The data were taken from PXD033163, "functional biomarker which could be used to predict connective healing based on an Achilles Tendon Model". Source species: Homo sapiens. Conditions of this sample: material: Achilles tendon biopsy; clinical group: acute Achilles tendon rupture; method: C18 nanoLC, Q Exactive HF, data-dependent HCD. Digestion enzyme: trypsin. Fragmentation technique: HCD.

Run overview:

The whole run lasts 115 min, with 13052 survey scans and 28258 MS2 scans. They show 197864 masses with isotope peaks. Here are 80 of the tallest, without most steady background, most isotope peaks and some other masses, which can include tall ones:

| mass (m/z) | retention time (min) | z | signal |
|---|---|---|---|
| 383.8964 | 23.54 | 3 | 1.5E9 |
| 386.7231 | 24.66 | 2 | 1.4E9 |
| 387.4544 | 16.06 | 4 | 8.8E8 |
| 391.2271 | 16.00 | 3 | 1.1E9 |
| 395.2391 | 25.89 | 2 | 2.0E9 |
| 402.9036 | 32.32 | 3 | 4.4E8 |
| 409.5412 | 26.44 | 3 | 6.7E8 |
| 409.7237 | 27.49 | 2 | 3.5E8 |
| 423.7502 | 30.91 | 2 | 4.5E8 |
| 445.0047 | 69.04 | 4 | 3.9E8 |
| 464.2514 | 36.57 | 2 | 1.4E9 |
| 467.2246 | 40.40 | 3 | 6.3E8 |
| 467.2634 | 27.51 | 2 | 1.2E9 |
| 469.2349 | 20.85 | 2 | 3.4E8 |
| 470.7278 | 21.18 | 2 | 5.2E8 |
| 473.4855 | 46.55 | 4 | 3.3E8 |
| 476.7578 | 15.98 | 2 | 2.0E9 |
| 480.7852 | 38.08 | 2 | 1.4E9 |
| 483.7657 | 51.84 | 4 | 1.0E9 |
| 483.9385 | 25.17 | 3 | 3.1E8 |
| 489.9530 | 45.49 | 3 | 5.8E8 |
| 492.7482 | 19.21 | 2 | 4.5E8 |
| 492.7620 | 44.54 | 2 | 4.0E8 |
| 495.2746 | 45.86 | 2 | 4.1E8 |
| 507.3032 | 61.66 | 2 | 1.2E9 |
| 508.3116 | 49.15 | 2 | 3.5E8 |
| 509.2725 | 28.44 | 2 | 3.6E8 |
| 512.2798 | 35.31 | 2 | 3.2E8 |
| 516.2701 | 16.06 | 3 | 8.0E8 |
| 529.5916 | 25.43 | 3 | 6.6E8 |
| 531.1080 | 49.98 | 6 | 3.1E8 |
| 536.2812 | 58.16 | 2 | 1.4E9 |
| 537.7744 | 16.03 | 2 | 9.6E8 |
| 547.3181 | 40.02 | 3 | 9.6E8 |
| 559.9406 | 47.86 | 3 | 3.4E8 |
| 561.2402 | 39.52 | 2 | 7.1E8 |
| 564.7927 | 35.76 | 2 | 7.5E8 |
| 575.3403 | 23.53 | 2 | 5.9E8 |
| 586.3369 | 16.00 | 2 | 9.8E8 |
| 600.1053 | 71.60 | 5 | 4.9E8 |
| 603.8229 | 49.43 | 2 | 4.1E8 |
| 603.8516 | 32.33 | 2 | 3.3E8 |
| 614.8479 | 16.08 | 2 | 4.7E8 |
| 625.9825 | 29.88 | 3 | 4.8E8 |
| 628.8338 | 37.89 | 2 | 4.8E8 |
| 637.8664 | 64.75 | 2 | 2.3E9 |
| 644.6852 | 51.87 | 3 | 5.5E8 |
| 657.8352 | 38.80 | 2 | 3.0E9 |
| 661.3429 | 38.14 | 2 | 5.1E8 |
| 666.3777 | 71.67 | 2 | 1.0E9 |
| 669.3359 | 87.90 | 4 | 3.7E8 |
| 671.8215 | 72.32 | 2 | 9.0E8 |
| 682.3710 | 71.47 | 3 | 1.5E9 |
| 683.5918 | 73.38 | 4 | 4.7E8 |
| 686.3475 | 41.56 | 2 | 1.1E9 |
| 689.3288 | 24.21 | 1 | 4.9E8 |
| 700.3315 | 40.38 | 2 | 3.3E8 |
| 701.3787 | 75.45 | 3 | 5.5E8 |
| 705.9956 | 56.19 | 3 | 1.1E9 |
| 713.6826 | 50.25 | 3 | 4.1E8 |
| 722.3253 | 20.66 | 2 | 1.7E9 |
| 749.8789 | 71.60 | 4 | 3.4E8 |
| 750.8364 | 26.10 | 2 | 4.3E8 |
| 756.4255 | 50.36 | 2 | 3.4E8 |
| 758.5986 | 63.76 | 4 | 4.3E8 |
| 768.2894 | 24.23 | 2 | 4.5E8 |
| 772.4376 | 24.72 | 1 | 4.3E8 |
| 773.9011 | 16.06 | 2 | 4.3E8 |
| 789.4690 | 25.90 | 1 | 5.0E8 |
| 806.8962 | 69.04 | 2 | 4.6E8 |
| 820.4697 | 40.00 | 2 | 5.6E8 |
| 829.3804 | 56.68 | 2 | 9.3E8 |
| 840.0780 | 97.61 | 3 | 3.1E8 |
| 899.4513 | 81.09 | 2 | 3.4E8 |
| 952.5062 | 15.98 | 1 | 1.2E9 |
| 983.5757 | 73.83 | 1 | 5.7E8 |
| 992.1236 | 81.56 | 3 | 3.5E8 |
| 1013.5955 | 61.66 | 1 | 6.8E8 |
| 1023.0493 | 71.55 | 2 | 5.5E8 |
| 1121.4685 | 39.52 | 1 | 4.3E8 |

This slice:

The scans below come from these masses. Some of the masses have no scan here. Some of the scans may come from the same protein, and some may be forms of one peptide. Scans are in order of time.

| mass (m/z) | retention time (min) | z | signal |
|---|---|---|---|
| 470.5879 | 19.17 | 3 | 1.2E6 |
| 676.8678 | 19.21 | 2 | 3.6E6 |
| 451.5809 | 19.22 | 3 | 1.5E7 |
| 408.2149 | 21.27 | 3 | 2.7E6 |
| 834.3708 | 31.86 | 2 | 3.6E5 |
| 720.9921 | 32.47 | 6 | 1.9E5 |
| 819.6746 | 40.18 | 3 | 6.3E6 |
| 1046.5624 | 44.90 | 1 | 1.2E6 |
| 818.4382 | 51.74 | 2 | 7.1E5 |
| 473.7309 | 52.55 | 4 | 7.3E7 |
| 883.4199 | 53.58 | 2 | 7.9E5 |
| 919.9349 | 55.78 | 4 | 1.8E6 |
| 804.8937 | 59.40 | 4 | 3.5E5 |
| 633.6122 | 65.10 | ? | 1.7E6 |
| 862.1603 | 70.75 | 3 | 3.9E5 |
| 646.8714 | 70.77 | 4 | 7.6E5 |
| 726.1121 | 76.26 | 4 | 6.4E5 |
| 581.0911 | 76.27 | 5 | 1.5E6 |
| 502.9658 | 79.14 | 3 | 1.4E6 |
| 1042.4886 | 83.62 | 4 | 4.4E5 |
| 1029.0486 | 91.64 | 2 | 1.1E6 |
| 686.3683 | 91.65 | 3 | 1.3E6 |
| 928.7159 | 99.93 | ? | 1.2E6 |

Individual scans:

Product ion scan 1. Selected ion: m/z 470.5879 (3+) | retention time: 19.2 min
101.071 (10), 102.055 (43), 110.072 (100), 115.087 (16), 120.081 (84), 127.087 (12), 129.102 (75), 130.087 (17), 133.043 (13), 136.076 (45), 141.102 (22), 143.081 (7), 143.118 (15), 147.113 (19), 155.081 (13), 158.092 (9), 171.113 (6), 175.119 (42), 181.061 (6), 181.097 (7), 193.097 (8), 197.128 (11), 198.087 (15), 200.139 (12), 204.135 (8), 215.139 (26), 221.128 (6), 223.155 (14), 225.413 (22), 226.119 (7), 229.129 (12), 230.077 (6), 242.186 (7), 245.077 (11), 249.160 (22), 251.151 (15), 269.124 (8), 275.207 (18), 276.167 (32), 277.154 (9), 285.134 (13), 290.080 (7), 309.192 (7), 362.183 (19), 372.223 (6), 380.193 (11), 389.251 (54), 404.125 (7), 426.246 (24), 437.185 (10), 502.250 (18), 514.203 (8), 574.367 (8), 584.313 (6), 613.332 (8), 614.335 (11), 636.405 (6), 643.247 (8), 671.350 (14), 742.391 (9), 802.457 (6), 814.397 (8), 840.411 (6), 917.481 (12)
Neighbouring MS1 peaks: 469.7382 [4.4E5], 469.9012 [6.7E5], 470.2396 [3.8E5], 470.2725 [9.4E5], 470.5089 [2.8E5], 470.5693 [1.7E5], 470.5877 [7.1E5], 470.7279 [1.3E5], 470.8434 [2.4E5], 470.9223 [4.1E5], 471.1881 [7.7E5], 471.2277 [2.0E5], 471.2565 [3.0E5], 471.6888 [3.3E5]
Ion assignments:
m/z 175.12: y1
m/z 276.17: y2
m/z 389.25: y3
m/z 574.37: y4
m/z 802.46: y6
m/z 917.48: y7
m/z 584.31: y9²⁺
m/z 380.19: b3
m/z 158.09: y1-NH3
m/z 372.22: y3-NH3
m/z 362.18: b3-H2O
m/z 502.25: b8-H2O²⁺
m/z 102.06: a1
m/z 215.14: a2
m/z 110.07: immonium H
Possible peptides:
#1 ELHLDNNK[+57.0215]LTR (probable, 90%)

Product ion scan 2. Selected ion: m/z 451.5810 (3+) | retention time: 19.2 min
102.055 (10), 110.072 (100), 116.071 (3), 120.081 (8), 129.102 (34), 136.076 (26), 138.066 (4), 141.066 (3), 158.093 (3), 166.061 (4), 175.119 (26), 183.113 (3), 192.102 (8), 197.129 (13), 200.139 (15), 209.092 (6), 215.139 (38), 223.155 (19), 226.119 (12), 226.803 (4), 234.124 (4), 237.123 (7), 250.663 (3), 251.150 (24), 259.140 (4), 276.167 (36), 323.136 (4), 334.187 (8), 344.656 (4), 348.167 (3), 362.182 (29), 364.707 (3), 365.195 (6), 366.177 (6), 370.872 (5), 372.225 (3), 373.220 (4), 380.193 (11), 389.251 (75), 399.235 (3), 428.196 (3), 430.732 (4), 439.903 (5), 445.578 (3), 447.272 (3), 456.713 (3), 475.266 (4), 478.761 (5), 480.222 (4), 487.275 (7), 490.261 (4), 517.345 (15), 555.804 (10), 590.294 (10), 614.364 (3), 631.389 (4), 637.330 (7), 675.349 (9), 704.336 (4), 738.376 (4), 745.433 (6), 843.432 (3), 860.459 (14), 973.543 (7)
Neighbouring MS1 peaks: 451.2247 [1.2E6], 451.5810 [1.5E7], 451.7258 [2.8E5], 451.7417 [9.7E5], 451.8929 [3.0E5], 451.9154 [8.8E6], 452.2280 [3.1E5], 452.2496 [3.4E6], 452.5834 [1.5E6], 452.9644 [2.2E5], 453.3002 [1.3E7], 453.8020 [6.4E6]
Compared with scan 1, the neutral mass is about 57.02 Da lighter. Recurring here: scan 1's b3, y1, y2 and y3. Moved by the same mass, divided by the ion's charge: that scan's y4 to 517.35, y6 to 745.43, y7 to 860.46, y9²⁺ to 555.80.
Ion assignments:
m/z 175.12: y1
m/z 276.17: y2
m/z 389.25: y3
m/z 517.35: y4
m/z 631.39: y5
m/z 745.43: y6
m/z 373.22: y6²⁺
m/z 860.46: y7
m/z 430.73: y7²⁺
m/z 973.54: y8
m/z 487.28: y8²⁺
m/z 555.80: y9²⁺
m/z 370.87: y9³⁺
m/z 380.19: b3
m/z 158.09: y1-NH3
m/z 259.14: y2-NH3
m/z 372.23: y3-NH3
m/z 250.66: y4-NH3²⁺
m/z 614.36: y5-NH3
m/z 364.71: y6-NH3²⁺
m/z 843.43: y7-NH3
m/z 478.76: y8-NH3²⁺
m/z 362.18: b3-H2O
m/z 475.27: b4-H2O
m/z 590.29: b5-H2O
m/z 704.34: b6-H2O
m/z 102.06: a1
m/z 215.14: a2
m/z 445.58: precursor-H2O³⁺
m/z 223.16: internal LH-CO
m/z 251.15: internal LH
m/z 366.18: internal HLD
m/z 480.22: internal HLDN
m/z 110.07: immonium H
Possible peptides:
#1 ELHLDNNKLTR (secure, 99%)

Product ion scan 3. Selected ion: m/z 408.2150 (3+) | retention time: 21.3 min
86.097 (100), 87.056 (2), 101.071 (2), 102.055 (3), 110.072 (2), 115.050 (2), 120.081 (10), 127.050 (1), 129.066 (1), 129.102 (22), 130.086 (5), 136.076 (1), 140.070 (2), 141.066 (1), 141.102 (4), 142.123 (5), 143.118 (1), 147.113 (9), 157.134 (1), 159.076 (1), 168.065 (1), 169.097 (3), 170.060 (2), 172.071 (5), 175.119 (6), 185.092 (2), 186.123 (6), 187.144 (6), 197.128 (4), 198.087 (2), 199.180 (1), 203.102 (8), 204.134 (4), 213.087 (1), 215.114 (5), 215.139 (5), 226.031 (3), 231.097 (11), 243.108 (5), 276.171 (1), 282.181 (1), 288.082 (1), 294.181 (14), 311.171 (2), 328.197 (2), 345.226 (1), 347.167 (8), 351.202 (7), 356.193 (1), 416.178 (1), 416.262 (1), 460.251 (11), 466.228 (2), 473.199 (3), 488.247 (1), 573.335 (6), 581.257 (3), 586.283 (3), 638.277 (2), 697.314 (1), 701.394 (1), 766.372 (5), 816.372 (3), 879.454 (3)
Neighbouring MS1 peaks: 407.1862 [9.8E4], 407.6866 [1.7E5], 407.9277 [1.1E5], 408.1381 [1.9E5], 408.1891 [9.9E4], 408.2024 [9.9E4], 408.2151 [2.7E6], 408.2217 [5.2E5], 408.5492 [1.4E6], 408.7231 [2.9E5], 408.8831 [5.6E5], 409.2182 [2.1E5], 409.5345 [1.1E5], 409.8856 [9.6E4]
Ion assignments:
m/z 147.11: y1
m/z 294.18: y2
m/z 466.23: y4
m/z 581.26: y5
m/z 766.37: y6
m/z 879.45: y7
m/z 215.14: b2
m/z 129.10: y1-H2O
m/z 130.09: y1-NH3
m/z 276.17: y2-H2O
m/z 197.13: b2-H2O
m/z 187.14: a2
m/z 203.10: internal TE-CO
m/z 213.09: internal TE-H2O
m/z 231.10: internal TE
m/z 288.08: internal DGD
m/z 473.20: internal K[+57.0215]DGD
m/z 86.10: immonium L/I
m/z 102.06: immonium E
m/z 120.08: immonium F
Possible peptides:
#1 ITEIK[+57.0215]DGDFK (uncertain, 40%)
#2 ITEIKD[+57.0215]GDFK (outside chance, 20%)
#3 ITEIKDGD[+57.0215]FK (outside chance, 10%)
The peaks do not settle the modification site.

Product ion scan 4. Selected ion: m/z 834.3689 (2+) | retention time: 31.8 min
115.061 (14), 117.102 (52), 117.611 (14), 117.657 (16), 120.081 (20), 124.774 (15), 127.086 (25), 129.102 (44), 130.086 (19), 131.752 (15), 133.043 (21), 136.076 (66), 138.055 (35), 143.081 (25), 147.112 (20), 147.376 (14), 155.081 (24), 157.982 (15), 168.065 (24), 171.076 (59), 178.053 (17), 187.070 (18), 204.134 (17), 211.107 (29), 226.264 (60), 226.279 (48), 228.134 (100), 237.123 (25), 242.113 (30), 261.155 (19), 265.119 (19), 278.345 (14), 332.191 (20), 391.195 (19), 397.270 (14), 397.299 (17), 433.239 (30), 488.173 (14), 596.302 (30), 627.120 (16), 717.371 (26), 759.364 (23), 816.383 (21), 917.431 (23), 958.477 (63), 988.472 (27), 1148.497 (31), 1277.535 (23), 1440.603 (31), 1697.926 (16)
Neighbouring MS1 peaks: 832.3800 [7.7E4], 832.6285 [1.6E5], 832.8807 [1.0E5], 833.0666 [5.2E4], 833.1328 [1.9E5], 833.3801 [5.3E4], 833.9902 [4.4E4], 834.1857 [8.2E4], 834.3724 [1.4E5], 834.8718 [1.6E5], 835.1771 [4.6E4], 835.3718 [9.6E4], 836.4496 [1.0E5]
Ion assignments:
m/z 147.11: y1
m/z 204.13: y2
m/z 261.16: y3
m/z 332.19: y4
m/z 433.24: y5
m/z 596.30: y6
m/z 759.36: y7
m/z 816.38: y8
m/z 917.43: y9
m/z 988.47: y10
m/z 1148.50: y11
m/z 1277.54: y12
m/z 1440.60: y13
m/z 228.13: b2
m/z 391.20: b3
m/z 129.10: y1-H2O
m/z 130.09: y1-NH3
m/z 211.11: b2-NH3
m/z 133.04: immonium C(cam)
m/z 136.08: immonium Y
Possible peptides:
#1 VQYEC[+57.0215]ATGYYTAGGK (secure, 99%)

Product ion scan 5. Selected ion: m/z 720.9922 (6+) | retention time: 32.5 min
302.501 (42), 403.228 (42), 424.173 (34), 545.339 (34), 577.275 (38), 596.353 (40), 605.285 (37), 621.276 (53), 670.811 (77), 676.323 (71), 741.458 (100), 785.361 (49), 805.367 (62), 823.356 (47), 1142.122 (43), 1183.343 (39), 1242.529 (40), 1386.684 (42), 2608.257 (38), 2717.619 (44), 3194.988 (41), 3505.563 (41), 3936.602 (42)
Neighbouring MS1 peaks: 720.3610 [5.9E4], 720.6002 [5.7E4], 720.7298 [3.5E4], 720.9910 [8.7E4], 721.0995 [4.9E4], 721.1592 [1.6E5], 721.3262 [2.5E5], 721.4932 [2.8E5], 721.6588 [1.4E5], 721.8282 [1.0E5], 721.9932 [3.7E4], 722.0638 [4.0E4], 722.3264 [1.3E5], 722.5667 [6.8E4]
Ion assignments:
m/z 403.23: y3
m/z 605.29: y5
m/z 676.32: y6
m/z 805.37: y7
m/z 621.28: y11²⁺
m/z 670.81: y12²⁺
m/z 577.28: b9²⁺
Possible peptides:
#1 HQQHKHEIDSYDDRFQSADETGQDLVNANHEASDEVR (uncertain, 60%)

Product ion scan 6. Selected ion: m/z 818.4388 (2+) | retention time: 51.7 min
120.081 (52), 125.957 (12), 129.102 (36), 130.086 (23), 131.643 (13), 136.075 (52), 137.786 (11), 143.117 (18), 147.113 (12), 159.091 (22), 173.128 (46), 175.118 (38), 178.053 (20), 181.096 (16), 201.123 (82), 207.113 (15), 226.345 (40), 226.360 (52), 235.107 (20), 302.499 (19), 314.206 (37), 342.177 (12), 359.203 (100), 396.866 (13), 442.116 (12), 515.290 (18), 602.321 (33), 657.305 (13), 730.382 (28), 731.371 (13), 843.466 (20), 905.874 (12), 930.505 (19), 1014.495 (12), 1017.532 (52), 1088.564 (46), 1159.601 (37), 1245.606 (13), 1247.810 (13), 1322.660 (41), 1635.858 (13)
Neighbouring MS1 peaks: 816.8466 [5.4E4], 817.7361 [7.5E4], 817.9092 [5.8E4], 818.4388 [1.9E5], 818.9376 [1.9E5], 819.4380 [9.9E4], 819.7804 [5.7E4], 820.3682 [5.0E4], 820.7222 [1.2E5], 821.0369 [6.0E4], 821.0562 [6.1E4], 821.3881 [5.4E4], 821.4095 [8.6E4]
Ion assignments:
m/z 175.12: y1
m/z 359.20: y3
m/z 515.29: y5
m/z 602.32: y6
m/z 730.38: y7
m/z 843.47: y8
m/z 930.51: y9
m/z 1017.53: y10
m/z 1088.56: y11
m/z 1159.60: y12
m/z 1322.66: y13
m/z 201.12: b2
m/z 314.21: b3
m/z 342.18: y3-NH3
m/z 173.13: a2
m/z 1635.86: precursor
m/z 207.11: internal YA-CO
m/z 235.11: internal YA
m/z 136.08: immonium Y
Possible peptides:
#1 SLIYAASSLQSGVPSR (secure, 99%)

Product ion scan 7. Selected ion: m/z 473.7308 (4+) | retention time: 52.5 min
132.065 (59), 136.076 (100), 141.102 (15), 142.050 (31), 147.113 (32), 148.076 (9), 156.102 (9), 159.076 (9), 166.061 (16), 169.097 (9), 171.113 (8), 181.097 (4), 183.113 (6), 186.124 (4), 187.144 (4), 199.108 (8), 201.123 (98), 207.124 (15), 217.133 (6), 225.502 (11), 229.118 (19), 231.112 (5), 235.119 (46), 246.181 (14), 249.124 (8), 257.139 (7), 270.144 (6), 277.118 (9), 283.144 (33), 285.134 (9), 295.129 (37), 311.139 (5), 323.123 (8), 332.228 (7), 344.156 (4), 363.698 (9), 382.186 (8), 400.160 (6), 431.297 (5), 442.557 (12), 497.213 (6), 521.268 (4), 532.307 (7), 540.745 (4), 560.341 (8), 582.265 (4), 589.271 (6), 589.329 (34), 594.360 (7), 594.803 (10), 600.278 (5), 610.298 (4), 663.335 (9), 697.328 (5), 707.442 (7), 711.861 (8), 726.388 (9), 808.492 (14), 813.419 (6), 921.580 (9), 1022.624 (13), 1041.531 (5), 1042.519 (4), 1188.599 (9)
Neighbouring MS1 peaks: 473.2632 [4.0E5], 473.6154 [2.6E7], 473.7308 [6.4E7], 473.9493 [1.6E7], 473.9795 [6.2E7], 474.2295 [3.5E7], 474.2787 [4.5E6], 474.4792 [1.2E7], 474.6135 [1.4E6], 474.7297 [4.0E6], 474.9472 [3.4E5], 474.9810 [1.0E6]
Ion assignments: no assignments
Possible peptides: not identified

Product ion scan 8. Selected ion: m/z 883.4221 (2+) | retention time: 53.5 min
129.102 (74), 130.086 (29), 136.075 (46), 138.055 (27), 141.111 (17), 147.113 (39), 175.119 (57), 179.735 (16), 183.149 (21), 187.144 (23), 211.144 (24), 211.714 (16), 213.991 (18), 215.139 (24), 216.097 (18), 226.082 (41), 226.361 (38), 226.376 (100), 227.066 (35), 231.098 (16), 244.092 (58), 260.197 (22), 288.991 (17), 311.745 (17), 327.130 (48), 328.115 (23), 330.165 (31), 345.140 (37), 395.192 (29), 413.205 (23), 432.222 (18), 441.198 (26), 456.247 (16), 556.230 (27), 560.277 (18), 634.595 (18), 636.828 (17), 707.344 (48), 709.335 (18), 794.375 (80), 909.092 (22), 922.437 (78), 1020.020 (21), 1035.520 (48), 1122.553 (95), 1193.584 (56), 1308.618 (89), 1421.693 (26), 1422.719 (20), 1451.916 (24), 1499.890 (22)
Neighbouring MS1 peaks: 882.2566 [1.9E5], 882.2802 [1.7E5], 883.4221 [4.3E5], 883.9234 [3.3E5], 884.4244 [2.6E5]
Ion assignments:
m/z 175.12: y1
m/z 432.22: y3
m/z 560.28: y4
m/z 707.34: y5
m/z 794.38: y6
m/z 922.44: y7
m/z 1035.52: y8
m/z 1122.55: y9
m/z 1193.58: y10
m/z 1308.62: y11
m/z 1421.69: y12
m/z 244.09: b2
m/z 345.14: b3
m/z 226.08: b2-H2O
m/z 227.07: b2-NH3
m/z 327.13: b3-H2O
m/z 328.12: b3-NH3
m/z 441.20: b4-NH3
m/z 556.23: b5-NH3
m/z 216.10: a2
m/z 187.14: internal TL-CO
m/z 215.14: internal TL
m/z 330.17: internal DTL
Possible peptides:
#1 QDTLDASLQSFQQER (secure, 99%)

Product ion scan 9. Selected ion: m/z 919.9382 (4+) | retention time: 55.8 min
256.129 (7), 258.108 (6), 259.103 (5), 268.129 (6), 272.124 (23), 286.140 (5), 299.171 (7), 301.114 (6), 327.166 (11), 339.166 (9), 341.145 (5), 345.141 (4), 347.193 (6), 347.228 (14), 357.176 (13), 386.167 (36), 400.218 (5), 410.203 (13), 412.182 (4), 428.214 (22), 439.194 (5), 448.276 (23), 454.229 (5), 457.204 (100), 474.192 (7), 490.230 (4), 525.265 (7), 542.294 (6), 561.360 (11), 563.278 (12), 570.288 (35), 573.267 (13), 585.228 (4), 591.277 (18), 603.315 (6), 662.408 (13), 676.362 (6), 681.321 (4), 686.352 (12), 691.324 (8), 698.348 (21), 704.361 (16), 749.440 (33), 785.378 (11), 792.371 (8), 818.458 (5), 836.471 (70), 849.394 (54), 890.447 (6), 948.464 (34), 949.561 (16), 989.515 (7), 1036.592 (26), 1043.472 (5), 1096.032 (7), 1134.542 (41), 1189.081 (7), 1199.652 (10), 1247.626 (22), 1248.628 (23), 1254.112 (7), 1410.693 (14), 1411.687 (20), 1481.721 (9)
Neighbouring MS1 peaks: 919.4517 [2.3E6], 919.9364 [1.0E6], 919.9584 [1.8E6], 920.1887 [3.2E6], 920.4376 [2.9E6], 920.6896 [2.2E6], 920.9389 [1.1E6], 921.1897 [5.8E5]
Ion assignments:
m/z 347.23: y3
m/z 448.28: y4
m/z 561.36: y5
m/z 662.41: y6
m/z 749.44: y7
m/z 836.47: y8
m/z 949.56: y9
m/z 1036.59: y10
m/z 1199.65: y11
m/z 1096.03: y20²⁺
m/z 1189.08: y22²⁺
m/z 272.12: b2
m/z 386.17: b3
m/z 457.20: b4
m/z 570.29: b5
m/z 698.35: b6
m/z 785.38: b7
m/z 1043.47: b10
m/z 818.46: y8-H2O
m/z 439.19: b4-H2O
m/z 681.32: b6-NH3
m/z 542.29: a5
m/z 258.11: internal QE
m/z 259.10: internal SGN
m/z 299.17: internal NAL
m/z 301.11: internal DNA
m/z 345.14: internal SQE
m/z 400.22: internal ALQS
Possible peptides:
#1 [+57.0215]-VDNALQSGNSQESVTEQDSKDSTYSLSSTLTLSK (favoured, 75%)

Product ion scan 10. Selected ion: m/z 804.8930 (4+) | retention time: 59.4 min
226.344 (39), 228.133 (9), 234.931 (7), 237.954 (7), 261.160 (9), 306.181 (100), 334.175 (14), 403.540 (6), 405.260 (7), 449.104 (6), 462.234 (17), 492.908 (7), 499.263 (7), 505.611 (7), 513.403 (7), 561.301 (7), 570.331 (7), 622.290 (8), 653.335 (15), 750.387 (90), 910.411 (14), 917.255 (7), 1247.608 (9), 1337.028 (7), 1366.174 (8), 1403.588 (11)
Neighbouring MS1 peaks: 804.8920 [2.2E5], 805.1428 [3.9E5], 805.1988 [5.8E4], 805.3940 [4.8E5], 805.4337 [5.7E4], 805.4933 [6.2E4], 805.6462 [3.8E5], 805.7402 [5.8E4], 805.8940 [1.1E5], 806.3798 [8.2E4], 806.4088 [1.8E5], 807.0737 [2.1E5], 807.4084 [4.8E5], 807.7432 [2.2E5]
Ion assignments:
m/z 499.26: y4
m/z 653.34: y6
m/z 750.39: y7
m/z 910.41: y8
m/z 1403.59: y13
m/z 334.18: b2
m/z 462.23: b3
m/z 561.30: b4
m/z 306.18: a2
m/z 228.13: internal QV
Possible peptides:
#1 [+57.0215]-YIQVVYLHNNNISVVGSSDFC[+57.0215]PPGHNTK (outside chance, 35%)

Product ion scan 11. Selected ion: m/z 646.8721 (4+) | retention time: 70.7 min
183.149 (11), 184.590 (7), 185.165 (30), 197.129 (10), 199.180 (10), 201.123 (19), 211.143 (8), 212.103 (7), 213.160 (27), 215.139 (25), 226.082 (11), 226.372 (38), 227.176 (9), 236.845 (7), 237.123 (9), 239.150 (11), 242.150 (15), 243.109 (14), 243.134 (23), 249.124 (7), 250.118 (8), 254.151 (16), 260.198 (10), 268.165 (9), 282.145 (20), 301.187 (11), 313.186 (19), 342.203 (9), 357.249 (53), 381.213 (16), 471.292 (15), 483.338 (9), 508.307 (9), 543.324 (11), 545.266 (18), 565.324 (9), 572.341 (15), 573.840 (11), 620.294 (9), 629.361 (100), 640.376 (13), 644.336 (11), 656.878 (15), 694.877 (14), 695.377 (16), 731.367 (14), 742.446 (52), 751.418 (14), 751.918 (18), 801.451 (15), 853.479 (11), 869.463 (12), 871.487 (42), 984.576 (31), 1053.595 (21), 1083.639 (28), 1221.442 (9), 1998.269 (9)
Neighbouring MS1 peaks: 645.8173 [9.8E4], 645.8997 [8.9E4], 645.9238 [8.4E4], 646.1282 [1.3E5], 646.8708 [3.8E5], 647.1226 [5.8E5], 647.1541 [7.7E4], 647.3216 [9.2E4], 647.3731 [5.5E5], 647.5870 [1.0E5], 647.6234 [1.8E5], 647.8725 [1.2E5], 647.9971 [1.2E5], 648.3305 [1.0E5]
Ion assignments:
m/z 260.20: y2
m/z 357.25: y3
m/z 471.29: y4
m/z 572.34: y5
m/z 629.36: y6
m/z 742.45: y7
m/z 871.49: y8
m/z 984.58: y9
m/z 1083.64: y10
m/z 483.34: b4
m/z 508.31: b9²⁺
m/z 565.32: b10²⁺
m/z 694.88: b12²⁺
m/z 751.42: b13²⁺
m/z 853.48: y8-H2O
m/z 239.15: b2-NH3
m/z 183.15: internal PL-CO
m/z 185.17: internal IV-CO
m/z 201.12: internal VT
m/z 211.14: internal PL
m/z 212.10: internal NP
m/z 213.16: internal IV
m/z 215.14: internal IE-CO
m/z 243.11: internal NQ
m/z 243.13: internal IE
m/z 249.12: internal TF
m/z 342.20: internal VIE
m/z 695.38: b12²⁺ 13C
m/z 751.92: b13²⁺ 13C
Possible peptides:
#1 VRKVTFNGLNQMIVIELGTNPLK (secure, 99%)

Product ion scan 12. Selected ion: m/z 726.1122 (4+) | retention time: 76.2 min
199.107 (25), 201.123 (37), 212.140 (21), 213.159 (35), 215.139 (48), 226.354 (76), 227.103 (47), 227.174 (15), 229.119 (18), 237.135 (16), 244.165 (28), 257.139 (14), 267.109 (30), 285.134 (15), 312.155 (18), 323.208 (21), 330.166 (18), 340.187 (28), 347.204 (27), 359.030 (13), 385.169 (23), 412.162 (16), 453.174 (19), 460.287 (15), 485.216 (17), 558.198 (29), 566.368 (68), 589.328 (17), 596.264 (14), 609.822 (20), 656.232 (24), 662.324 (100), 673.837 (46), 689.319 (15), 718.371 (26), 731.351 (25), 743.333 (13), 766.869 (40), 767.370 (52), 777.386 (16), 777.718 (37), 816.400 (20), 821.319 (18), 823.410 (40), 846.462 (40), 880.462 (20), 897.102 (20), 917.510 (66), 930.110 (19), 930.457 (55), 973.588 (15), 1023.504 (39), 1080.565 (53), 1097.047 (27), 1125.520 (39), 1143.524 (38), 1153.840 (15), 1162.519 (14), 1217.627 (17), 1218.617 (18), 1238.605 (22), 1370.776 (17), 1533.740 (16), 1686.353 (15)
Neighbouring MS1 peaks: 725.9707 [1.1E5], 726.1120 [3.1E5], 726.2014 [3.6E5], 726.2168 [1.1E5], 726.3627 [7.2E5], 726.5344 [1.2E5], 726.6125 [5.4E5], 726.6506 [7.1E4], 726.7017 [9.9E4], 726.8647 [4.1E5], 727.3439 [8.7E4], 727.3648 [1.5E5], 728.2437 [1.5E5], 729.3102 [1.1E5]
Ion assignments:
m/z 347.20: y3
m/z 460.29: y4
m/z 589.33: y5
m/z 718.37: y6
m/z 846.46: y7
m/z 917.51: y8
m/z 1080.57: y9
m/z 1217.63: y10
m/z 673.84: y11²⁺
m/z 731.35: y12²⁺
m/z 766.87: y13²⁺
m/z 823.41: y14²⁺
m/z 1023.50: y18²⁺
m/z 1097.05: y19²⁺
m/z 777.39: y20³⁺
m/z 930.11: y24³⁺
m/z 215.14: b2
m/z 330.17: b3
m/z 1143.52: b10
m/z 312.16: b3-H2O
m/z 1125.52: b10-H2O
m/z 1238.61: b11-H2O
m/z 201.12: internal SL
m/z 227.17: internal LI
m/z 229.12: internal DL
m/z 257.14: internal HF-CO
m/z 267.11: internal EH
m/z 285.13: internal HF
m/z 453.17: internal ADEH
m/z 485.22: internal EHFA
m/z 767.37: y13²⁺ 13C
m/z 777.72: y20³⁺ 13C
Possible peptides:
#1 ITDLEHFAESLIADEHYAKEEIATR (secure, 99%)

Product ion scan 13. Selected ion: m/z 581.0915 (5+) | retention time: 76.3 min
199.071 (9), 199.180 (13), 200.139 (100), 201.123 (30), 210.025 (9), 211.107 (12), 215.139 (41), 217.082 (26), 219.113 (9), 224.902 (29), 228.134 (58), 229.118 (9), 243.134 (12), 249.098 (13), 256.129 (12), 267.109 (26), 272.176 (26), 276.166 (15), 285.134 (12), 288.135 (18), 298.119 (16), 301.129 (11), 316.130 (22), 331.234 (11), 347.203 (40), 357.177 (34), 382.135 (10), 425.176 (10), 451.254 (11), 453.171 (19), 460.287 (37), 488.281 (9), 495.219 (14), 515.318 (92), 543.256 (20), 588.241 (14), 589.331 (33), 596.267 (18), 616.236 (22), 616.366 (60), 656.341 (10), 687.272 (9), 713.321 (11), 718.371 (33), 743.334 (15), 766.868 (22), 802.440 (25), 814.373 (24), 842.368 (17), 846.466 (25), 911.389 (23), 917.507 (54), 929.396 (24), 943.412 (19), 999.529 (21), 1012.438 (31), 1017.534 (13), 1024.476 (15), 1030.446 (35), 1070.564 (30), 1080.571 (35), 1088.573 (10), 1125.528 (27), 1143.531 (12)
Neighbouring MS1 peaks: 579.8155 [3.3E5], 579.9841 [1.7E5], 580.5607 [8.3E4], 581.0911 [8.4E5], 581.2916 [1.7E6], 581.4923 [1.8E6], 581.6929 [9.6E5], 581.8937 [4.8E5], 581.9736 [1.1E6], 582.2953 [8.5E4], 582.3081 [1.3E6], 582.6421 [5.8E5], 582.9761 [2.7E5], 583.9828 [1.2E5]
Same neutral mass as scan 12, at another charge and at about the same time. Recurring here: that scan's y3, y4, y5, y6, y7, y8, y9 and y13²⁺.
Ion assignments:
m/z 276.17: y2
m/z 347.20: y3
m/z 460.29: y4
m/z 589.33: y5
m/z 718.37: y6
m/z 846.47: y7
m/z 917.51: y8
m/z 1080.57: y9
m/z 766.87: y13²⁺
m/z 215.14: b2
m/z 1143.53: b10
m/z 1125.53: b10-H2O
m/z 382.14: internal DEH
m/z 453.17: internal ADEH
m/z 495.22: internal DLEH
Possible peptides:
#1 ITDLEHFAESLIADEHYAKEEIATR (probable, 90%)
Further peaks fit a co-eluting peptide: NLEWIAGGTWTPSALK/3 at m/z 581.97, with b2 228.13, y3 331.23, b3 357.18, y5 515.32, b4 543.26, y6 616.37, b5 656.34, y7 802.44, y10 1017.53, y11 1088.57

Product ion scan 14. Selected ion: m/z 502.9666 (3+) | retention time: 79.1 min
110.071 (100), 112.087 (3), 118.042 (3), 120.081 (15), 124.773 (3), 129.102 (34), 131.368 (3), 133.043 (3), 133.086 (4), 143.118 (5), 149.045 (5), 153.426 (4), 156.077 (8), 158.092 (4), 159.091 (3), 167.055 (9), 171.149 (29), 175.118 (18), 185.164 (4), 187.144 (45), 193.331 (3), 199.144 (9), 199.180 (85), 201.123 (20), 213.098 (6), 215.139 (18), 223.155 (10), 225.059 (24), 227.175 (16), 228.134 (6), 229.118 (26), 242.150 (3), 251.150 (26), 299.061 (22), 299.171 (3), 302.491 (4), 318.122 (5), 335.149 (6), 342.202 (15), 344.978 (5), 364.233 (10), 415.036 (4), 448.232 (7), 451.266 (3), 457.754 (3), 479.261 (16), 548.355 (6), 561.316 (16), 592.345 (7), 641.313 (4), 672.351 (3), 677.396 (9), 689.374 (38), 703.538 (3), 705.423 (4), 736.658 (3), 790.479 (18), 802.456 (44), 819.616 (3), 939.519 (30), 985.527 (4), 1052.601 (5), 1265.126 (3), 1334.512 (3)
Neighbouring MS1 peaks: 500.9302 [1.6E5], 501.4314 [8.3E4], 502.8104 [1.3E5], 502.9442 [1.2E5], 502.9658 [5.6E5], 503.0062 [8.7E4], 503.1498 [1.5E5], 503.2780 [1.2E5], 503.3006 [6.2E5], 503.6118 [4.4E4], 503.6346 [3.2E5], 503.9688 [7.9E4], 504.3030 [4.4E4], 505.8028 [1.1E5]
Ion assignments:
m/z 175.12: y1
m/z 335.15: y2
m/z 448.23: y3
m/z 561.32: y4
m/z 689.37: y5
m/z 802.46: y6
m/z 939.52: y7
m/z 1052.60: y8
m/z 227.18: b2
m/z 342.20: b3
m/z 705.42: b6
m/z 158.09: y1-NH3
m/z 318.12: y2-NH3
m/z 672.35: y5-NH3
m/z 199.18: a2
m/z 201.12: internal LD-CO
m/z 223.16: internal LH-CO
m/z 229.12: internal LD
m/z 242.15: internal LQ
m/z 251.15: internal LH
m/z 364.23: internal LLH
m/z 479.26: internal DLLH
m/z 110.07: immonium H
m/z 112.09: immonium R-NH3
m/z 133.04: immonium C(cam)
Possible peptides:
#1 LLDLLHLQLIC[+57.0215]R (secure, 99%)

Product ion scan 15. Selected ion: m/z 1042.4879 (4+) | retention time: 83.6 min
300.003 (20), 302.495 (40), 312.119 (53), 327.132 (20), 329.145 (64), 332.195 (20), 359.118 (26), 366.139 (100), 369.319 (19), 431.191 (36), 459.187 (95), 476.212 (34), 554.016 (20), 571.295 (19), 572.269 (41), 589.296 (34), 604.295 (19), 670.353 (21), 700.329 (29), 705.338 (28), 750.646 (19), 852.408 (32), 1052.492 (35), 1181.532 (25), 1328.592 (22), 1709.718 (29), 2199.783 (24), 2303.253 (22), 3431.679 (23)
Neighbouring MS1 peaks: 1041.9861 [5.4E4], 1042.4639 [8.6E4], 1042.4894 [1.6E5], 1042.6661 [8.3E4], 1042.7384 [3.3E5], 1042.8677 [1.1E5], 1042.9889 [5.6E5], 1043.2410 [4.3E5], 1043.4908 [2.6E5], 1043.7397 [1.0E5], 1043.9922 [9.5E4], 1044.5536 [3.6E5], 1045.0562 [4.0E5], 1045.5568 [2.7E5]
Ion assignments:
m/z 604.30: y5
m/z 705.34: y6
m/z 852.41: y7
m/z 1052.49: y9
m/z 1181.53: y10
m/z 1328.59: y11
m/z 1709.72: y14
m/z 329.15: b3
m/z 476.21: b4
m/z 589.30: b5
m/z 312.12: b3-NH3
m/z 459.19: b4-NH3
m/z 571.30: b5-H2O
m/z 572.27: b5-NH3
m/z 700.33: b6-H2O
m/z 332.20: internal AFL
m/z 359.12: internal NED
Possible peptides:
#1 QEAFLENEDLGNSLGSAEALLQKHEDFEEAFTAQEEK (probable, 90%)

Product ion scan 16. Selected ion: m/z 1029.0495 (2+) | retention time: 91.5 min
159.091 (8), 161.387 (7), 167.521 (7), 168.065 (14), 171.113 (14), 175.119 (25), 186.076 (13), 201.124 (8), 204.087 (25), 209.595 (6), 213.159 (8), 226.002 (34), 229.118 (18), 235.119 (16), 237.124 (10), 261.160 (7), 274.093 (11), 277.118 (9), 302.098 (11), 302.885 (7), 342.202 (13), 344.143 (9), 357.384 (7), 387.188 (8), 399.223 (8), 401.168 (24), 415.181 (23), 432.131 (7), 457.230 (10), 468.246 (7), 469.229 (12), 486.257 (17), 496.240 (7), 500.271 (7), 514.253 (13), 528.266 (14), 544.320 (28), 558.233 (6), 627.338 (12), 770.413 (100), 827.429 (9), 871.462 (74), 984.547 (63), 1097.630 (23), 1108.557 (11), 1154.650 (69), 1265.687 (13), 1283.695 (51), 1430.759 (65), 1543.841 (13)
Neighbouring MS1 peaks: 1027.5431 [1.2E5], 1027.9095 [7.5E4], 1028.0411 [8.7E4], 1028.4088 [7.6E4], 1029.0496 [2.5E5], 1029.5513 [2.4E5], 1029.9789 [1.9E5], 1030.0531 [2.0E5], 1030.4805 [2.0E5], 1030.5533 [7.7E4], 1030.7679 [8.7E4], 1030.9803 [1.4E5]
Ion assignments:
m/z 175.12: y1
m/z 544.32: y5
m/z 770.41: y7
m/z 871.46: y8
m/z 984.55: y9
m/z 1097.63: y10
m/z 1154.65: y11
m/z 1283.70: y12
m/z 1430.76: y13
m/z 1543.84: y14
m/z 171.11: b2
m/z 401.17: b4
m/z 514.25: b5
m/z 627.34: b6
m/z 1265.69: y12-H2O
m/z 496.24: b5-H2O
m/z 486.26: a5
m/z 201.12: internal DL-CO
m/z 229.12: internal DL
m/z 261.16: internal LF
m/z 277.12: internal FE
m/z 302.10: internal ADD
m/z 342.20: internal DLL
m/z 344.14: internal DDL
m/z 415.18: internal ADDL
m/z 457.23: internal DDLL
Possible peptides:
#1 VADDLLFEGLLTPEGAQIR (secure, 99%)

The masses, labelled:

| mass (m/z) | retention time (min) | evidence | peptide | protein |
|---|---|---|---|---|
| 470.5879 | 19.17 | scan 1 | ELHLDNNK[+57.0215]LTR | DCN |
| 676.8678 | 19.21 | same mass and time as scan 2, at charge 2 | ELHLDNNKLTR | DCN |
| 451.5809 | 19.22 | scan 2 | ELHLDNNKLTR | DCN |
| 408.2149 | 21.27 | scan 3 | ITEIK[+57.0215]DGDFK (only a guess) | DCN, if the peptide is right |
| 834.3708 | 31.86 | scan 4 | VQYEC[+57.0215]ATGYYTAGGK | F13B |
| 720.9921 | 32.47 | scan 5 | HQQHKHEIDSYDDRFQSADETGQDLVNANHEASDEVR (uncertain) | SPTA1, if the peptide is right |
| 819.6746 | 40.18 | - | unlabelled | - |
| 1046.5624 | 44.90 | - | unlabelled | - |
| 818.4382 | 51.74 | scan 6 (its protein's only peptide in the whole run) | SLIYAASSLQSGVPSR | IGKV1D-16 (rests on one peptide) |
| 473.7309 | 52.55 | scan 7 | unlabelled | - |
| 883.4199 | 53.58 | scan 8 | QDTLDASLQSFQQER | SPTA1 |
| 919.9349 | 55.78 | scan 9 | [+57.0215]-VDNALQSGNSQESVTEQDSKDSTYSLSSTLTLSK (uncertain) | Immunoglobulin kappa light chain (P0DOX7) (or a close relative), if the peptide is right |
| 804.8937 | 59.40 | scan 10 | [+57.0215]-YIQVVYLHNNNISVVGSSDFC[+57.0215]PPGHNTK (only a guess) | DCN, if the peptide is right |
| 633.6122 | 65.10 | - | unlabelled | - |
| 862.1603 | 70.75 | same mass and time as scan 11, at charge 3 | VRKVTFNGLNQMIVIELGTNPLK | DCN |
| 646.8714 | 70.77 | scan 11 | VRKVTFNGLNQMIVIELGTNPLK | DCN |
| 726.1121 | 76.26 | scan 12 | ITDLEHFAESLIADEHYAKEEIATR | SPTA1 |
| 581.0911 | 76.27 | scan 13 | ITDLEHFAESLIADEHYAKEEIATR | SPTA1 |
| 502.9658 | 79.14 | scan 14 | LLDLLHLQLIC[+57.0215]R | SPTA1 |
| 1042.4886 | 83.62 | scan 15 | QEAFLENEDLGNSLGSAEALLQKHEDFEEAFTAQEEK | SPTA1 |
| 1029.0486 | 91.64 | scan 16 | VADDLLFEGLLTPEGAQIR | SPTA1 |
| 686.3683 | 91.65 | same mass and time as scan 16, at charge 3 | VADDLLFEGLLTPEGAQIR | SPTA1 |
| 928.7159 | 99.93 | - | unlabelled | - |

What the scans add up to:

- Scans 1, 2 and 11: 2 peptides of Decorin (DCN, P07585). These scans cover residues 165-187 and 273-283 of its 359 residues. Scans 3 and 10 may belong here too.
- Scans 8, 12, 13, 14, 15 and 16: 5 peptides of Spectrin alpha chain, erythrocytic 1 (SPTA1, P02549). These scans cover residues 495-531, 789-800, 1140-1158, 1450-1474 and 1970-1984 of its 2419 residues. Scan 5 may belong here too.